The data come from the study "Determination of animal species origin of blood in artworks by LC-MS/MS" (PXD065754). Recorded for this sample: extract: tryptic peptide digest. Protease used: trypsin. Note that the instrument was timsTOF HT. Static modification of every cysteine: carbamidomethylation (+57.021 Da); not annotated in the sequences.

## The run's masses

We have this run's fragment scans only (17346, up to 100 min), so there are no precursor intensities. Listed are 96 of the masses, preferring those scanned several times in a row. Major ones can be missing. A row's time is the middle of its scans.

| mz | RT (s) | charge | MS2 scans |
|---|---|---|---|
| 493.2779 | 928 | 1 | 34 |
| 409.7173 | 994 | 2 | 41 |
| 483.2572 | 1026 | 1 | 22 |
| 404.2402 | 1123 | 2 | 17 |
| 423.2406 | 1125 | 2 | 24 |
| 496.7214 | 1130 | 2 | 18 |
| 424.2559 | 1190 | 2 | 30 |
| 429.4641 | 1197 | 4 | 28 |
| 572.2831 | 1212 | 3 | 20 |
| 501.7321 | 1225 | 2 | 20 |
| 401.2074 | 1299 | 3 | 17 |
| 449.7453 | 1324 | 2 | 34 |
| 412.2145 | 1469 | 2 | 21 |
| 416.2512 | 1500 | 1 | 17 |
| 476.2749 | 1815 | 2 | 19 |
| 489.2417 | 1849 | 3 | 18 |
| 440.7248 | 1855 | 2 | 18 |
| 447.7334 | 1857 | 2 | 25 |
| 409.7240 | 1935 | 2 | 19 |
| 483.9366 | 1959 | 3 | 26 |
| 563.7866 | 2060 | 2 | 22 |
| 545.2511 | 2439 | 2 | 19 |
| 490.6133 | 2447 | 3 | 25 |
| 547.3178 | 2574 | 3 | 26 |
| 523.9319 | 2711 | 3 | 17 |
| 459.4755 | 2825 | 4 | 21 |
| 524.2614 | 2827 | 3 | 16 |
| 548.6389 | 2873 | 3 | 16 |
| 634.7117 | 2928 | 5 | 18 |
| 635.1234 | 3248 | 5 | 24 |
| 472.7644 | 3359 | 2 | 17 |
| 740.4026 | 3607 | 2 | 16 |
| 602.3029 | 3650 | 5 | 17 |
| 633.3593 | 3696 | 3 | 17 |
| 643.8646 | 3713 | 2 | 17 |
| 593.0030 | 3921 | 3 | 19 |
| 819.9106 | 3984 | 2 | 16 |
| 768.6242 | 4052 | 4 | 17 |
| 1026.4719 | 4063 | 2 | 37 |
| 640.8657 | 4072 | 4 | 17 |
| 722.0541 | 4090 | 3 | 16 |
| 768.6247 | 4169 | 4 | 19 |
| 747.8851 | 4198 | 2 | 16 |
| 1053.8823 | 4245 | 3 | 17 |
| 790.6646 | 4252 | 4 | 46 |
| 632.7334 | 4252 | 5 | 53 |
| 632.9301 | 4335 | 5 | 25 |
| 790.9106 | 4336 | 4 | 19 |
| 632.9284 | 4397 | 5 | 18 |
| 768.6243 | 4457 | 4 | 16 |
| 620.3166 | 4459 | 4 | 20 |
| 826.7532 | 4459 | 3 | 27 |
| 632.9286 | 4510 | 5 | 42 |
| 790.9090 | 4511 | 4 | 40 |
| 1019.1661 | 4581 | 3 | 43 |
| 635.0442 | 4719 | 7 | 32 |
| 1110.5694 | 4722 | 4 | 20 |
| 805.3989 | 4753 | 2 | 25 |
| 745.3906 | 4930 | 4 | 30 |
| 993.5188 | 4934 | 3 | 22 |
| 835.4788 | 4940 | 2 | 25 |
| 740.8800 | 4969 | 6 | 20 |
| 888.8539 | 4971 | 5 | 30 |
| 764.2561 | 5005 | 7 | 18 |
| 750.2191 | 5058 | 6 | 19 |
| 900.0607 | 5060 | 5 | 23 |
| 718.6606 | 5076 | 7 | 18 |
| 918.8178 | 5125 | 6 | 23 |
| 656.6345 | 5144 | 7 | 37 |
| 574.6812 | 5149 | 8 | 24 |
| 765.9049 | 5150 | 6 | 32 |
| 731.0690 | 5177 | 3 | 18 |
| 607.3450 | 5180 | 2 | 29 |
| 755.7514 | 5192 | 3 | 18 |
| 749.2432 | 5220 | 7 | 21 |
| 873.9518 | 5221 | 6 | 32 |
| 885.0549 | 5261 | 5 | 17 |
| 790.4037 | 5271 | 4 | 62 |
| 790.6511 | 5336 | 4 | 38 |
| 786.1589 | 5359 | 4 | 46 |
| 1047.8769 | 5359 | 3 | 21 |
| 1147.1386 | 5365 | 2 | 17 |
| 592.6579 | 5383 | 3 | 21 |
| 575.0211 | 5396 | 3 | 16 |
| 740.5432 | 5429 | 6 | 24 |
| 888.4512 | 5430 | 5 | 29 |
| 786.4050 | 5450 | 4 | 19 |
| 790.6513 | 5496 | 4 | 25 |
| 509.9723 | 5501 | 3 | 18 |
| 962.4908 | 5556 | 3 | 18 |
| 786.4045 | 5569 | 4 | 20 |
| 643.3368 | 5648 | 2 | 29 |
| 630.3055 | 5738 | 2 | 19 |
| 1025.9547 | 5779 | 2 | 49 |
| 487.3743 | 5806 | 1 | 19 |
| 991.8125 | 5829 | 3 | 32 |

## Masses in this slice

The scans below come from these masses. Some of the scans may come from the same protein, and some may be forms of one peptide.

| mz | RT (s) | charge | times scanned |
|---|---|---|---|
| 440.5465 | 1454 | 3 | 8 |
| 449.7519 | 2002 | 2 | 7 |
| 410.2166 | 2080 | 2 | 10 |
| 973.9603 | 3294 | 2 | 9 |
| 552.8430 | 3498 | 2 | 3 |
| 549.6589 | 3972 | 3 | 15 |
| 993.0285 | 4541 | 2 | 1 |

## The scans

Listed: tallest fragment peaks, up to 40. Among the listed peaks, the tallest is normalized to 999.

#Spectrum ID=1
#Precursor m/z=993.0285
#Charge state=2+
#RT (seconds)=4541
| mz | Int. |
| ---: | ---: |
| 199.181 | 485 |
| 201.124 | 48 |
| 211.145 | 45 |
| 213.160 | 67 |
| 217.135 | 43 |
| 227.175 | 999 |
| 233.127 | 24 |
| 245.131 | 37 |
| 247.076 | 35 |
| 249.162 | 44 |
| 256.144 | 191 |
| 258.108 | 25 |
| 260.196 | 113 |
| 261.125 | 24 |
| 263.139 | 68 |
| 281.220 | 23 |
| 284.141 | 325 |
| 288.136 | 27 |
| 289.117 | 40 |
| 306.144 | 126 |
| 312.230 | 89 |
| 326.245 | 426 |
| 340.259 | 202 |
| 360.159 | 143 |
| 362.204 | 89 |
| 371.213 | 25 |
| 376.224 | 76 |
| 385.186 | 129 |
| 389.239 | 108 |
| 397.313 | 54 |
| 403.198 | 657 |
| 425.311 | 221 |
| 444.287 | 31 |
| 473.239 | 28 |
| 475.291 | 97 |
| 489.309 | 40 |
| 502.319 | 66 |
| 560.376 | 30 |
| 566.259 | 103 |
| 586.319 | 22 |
Plausible peptides:
1. ILLMDLNEEDPTVLELK [high, 90%]
Protein: Paraoxonase (PON1, A0ABI7WBS0)
Fragment matches: 199.181 is a2; 227.175 is b2; 260.196 is y2; 340.259 is b3; 360.159 is internal-LMD; 389.239 is y3; 473.239 is internal-LLMD; 502.319 is y4; 586.319 is b5

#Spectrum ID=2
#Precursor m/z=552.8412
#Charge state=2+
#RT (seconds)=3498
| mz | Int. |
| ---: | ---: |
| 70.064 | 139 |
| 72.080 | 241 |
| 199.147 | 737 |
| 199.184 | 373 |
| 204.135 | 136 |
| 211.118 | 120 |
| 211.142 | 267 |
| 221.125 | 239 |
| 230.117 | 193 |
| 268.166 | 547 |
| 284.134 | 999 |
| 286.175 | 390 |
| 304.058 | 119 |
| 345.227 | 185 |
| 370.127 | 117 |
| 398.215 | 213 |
Plausible peptides: no peptide assigned

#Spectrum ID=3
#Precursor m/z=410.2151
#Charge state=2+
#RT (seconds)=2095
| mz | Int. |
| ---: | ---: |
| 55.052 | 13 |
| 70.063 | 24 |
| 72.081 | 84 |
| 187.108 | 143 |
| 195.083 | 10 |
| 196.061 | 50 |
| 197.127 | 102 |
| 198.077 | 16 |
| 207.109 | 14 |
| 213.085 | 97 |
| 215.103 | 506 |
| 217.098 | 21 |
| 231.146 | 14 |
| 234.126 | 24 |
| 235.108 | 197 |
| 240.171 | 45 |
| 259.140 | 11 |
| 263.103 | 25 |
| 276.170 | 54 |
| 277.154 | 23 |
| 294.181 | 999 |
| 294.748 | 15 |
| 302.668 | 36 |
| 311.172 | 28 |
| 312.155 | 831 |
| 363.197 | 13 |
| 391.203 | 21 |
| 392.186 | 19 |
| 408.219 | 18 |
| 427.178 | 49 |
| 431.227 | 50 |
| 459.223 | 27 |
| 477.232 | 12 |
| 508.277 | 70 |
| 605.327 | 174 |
Plausible peptides: no peptide assigned

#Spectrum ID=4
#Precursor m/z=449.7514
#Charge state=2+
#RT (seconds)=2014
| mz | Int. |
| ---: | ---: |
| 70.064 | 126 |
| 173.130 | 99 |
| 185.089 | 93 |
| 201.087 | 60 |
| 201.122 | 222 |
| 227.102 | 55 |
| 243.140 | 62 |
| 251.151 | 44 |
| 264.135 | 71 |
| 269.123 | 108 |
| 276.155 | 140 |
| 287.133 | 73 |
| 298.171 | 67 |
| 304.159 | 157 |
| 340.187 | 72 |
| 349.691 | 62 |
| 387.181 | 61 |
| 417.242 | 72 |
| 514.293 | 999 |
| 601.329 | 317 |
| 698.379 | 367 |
Plausible peptides:
1. SLPSPIER [very high, 99%]
Protein: IgG constant region (A0A291NHG6)
Fragment matches: 70.064 is imm P; 173.130 is a2; 185.089 is internal-PS; 201.122 is b2; 287.133 is y2-NH3; 298.171 is b3; 304.159 is y2; 349.691 is y6++; 417.242 is y3; 514.293 is y4; 601.329 is y5; 698.379 is y6

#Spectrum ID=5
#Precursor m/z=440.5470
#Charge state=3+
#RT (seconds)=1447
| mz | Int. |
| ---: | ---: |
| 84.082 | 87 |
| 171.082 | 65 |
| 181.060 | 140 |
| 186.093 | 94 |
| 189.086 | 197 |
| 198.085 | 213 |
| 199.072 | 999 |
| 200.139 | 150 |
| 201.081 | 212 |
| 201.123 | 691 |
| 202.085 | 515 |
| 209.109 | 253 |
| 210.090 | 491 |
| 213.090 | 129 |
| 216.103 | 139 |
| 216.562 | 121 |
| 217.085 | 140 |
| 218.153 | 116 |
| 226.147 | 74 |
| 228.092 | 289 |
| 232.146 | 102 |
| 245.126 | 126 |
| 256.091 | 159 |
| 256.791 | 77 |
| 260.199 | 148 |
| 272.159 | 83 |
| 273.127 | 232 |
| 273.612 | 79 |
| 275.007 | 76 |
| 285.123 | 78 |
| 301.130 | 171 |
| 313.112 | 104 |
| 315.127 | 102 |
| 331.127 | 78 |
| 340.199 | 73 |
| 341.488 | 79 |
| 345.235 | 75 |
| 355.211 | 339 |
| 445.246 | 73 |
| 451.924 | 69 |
Plausible peptides: unknown

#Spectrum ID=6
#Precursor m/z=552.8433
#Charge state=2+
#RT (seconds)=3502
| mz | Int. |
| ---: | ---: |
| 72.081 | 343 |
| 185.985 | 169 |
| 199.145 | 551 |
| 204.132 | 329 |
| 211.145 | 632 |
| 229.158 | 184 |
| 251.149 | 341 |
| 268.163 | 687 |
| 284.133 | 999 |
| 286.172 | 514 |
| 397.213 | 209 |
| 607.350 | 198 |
Plausible peptides:
1. VVSVLPILHQ [very high, 99%]
Protein: IgG constant region (A0A291NHG6)
Fragment matches: 72.081 is imm V; 199.145 is b2; 251.149 is internal-LH; 268.163 is b3-H2O; 284.133 is y2; 286.172 is b3; 397.213 is y3; 607.350 is y5

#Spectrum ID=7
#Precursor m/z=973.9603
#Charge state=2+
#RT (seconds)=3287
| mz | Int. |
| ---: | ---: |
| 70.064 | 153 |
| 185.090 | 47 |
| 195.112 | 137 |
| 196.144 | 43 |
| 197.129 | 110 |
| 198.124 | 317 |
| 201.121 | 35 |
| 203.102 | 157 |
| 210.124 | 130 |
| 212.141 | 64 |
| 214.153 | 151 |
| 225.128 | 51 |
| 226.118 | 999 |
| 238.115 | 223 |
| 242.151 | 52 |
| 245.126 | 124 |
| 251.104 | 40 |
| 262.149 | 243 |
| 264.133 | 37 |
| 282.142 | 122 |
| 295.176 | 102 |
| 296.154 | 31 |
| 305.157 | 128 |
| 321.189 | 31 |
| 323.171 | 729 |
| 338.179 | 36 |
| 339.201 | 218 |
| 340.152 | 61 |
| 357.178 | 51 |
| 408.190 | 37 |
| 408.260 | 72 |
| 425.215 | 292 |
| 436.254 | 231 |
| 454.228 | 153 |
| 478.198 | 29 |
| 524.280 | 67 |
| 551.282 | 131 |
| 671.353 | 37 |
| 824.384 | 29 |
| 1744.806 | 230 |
Plausible peptides:
1. TTPPQLDSDGTYFVYSR [high, 90%]
Protein: IgG constant region (A0A291NHG6)
Fragment matches: 70.064 is imm P; 185.090 is b2-H2O; 203.102 is b2; 245.126 is y2-NH3; 262.149 is y2; 282.142 is b3-H2O; 323.171 is internal-PPQ; 339.201 is internal-PQL; 408.190 is y3-NH3; 425.215 is y3; 436.254 is internal-PPQL; 454.228 is internal-PQLD; 524.280 is y4; 551.282 is internal-PPQLD; 671.353 is y5; 824.384 is y14++; 1744.806 is y15

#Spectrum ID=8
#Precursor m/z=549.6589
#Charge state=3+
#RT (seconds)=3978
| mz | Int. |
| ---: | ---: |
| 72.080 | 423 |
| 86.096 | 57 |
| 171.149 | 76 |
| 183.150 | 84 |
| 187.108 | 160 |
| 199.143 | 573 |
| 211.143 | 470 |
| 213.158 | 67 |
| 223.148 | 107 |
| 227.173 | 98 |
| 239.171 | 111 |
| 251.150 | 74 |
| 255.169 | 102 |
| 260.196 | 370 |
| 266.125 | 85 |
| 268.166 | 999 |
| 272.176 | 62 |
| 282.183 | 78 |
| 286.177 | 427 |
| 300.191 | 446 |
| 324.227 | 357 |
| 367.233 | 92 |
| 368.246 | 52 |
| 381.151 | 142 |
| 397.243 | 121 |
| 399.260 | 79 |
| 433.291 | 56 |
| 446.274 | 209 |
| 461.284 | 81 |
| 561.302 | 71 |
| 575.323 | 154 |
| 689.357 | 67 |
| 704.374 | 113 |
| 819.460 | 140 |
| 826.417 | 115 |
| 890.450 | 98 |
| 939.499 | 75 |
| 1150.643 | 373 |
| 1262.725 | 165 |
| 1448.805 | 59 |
Relative to scan 6, the neutral mass is about 542.28 Da heavier. Recurring here: that scan's b2 and b3. Moved by the same mass: scan 6's y2 to 826.417 (y6 here), y3 to 939.499 (y7 here).
Plausible peptides:
1. VVSVLPILHQDWLK [very high, 99%]
Protein: IgG constant region (A0A291NHG6)
Fragment matches: 72.080 is imm V; 86.096 is imm L/I; 171.149 is a2; 183.150 is internal-LP-CO; 187.108 is internal-VS; 199.143 is b2; 211.143 is internal-LP; 213.158 is internal-VL; 227.173 is internal-IL; 251.150 is internal-LH; 260.196 is y2; 266.125 is internal-HQ; 268.166 is b3-H2O; 286.177 is b3; 300.191 is internal-SVL; 324.227 is internal-LPI; 367.233 is b4-H2O; 381.151 is internal-HQD; 397.243 is internal-SVLP; 399.260 is internal-VSVL; 446.274 is y3; 461.284 is internal-PILH; 561.302 is y4; 575.323 is y9++; 689.357 is y5; 704.374 is internal-PILHQD; 826.417 is y6; 939.499 is y7; 1262.725 is y10; 1448.805 is y12

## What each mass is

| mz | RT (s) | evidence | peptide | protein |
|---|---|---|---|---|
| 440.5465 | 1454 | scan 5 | not assigned | - |
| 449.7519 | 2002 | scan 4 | SLPSPIER | IgG constant region (A0A291NHG6) |
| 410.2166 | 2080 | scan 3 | not assigned | - |
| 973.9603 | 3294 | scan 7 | TTPPQLDSDGTYFVYSR | IgG constant region (A0A291NHG6) |
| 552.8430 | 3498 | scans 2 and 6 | VVSVLPILHQ | IgG constant region (A0A291NHG6) |
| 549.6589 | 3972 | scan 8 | VVSVLPILHQDWLK | IgG constant region (A0A291NHG6) |
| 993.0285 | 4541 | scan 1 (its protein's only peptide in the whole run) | ILLMDLNEEDPTVLELK | PON1 (rests on one peptide) |

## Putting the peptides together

- Scans 4, 6, 7 and 8: 4 peptides of IgG constant region (A0A291NHG6). These scans cover residues 213-226, 238-245 and 306-322 of its 360 residues.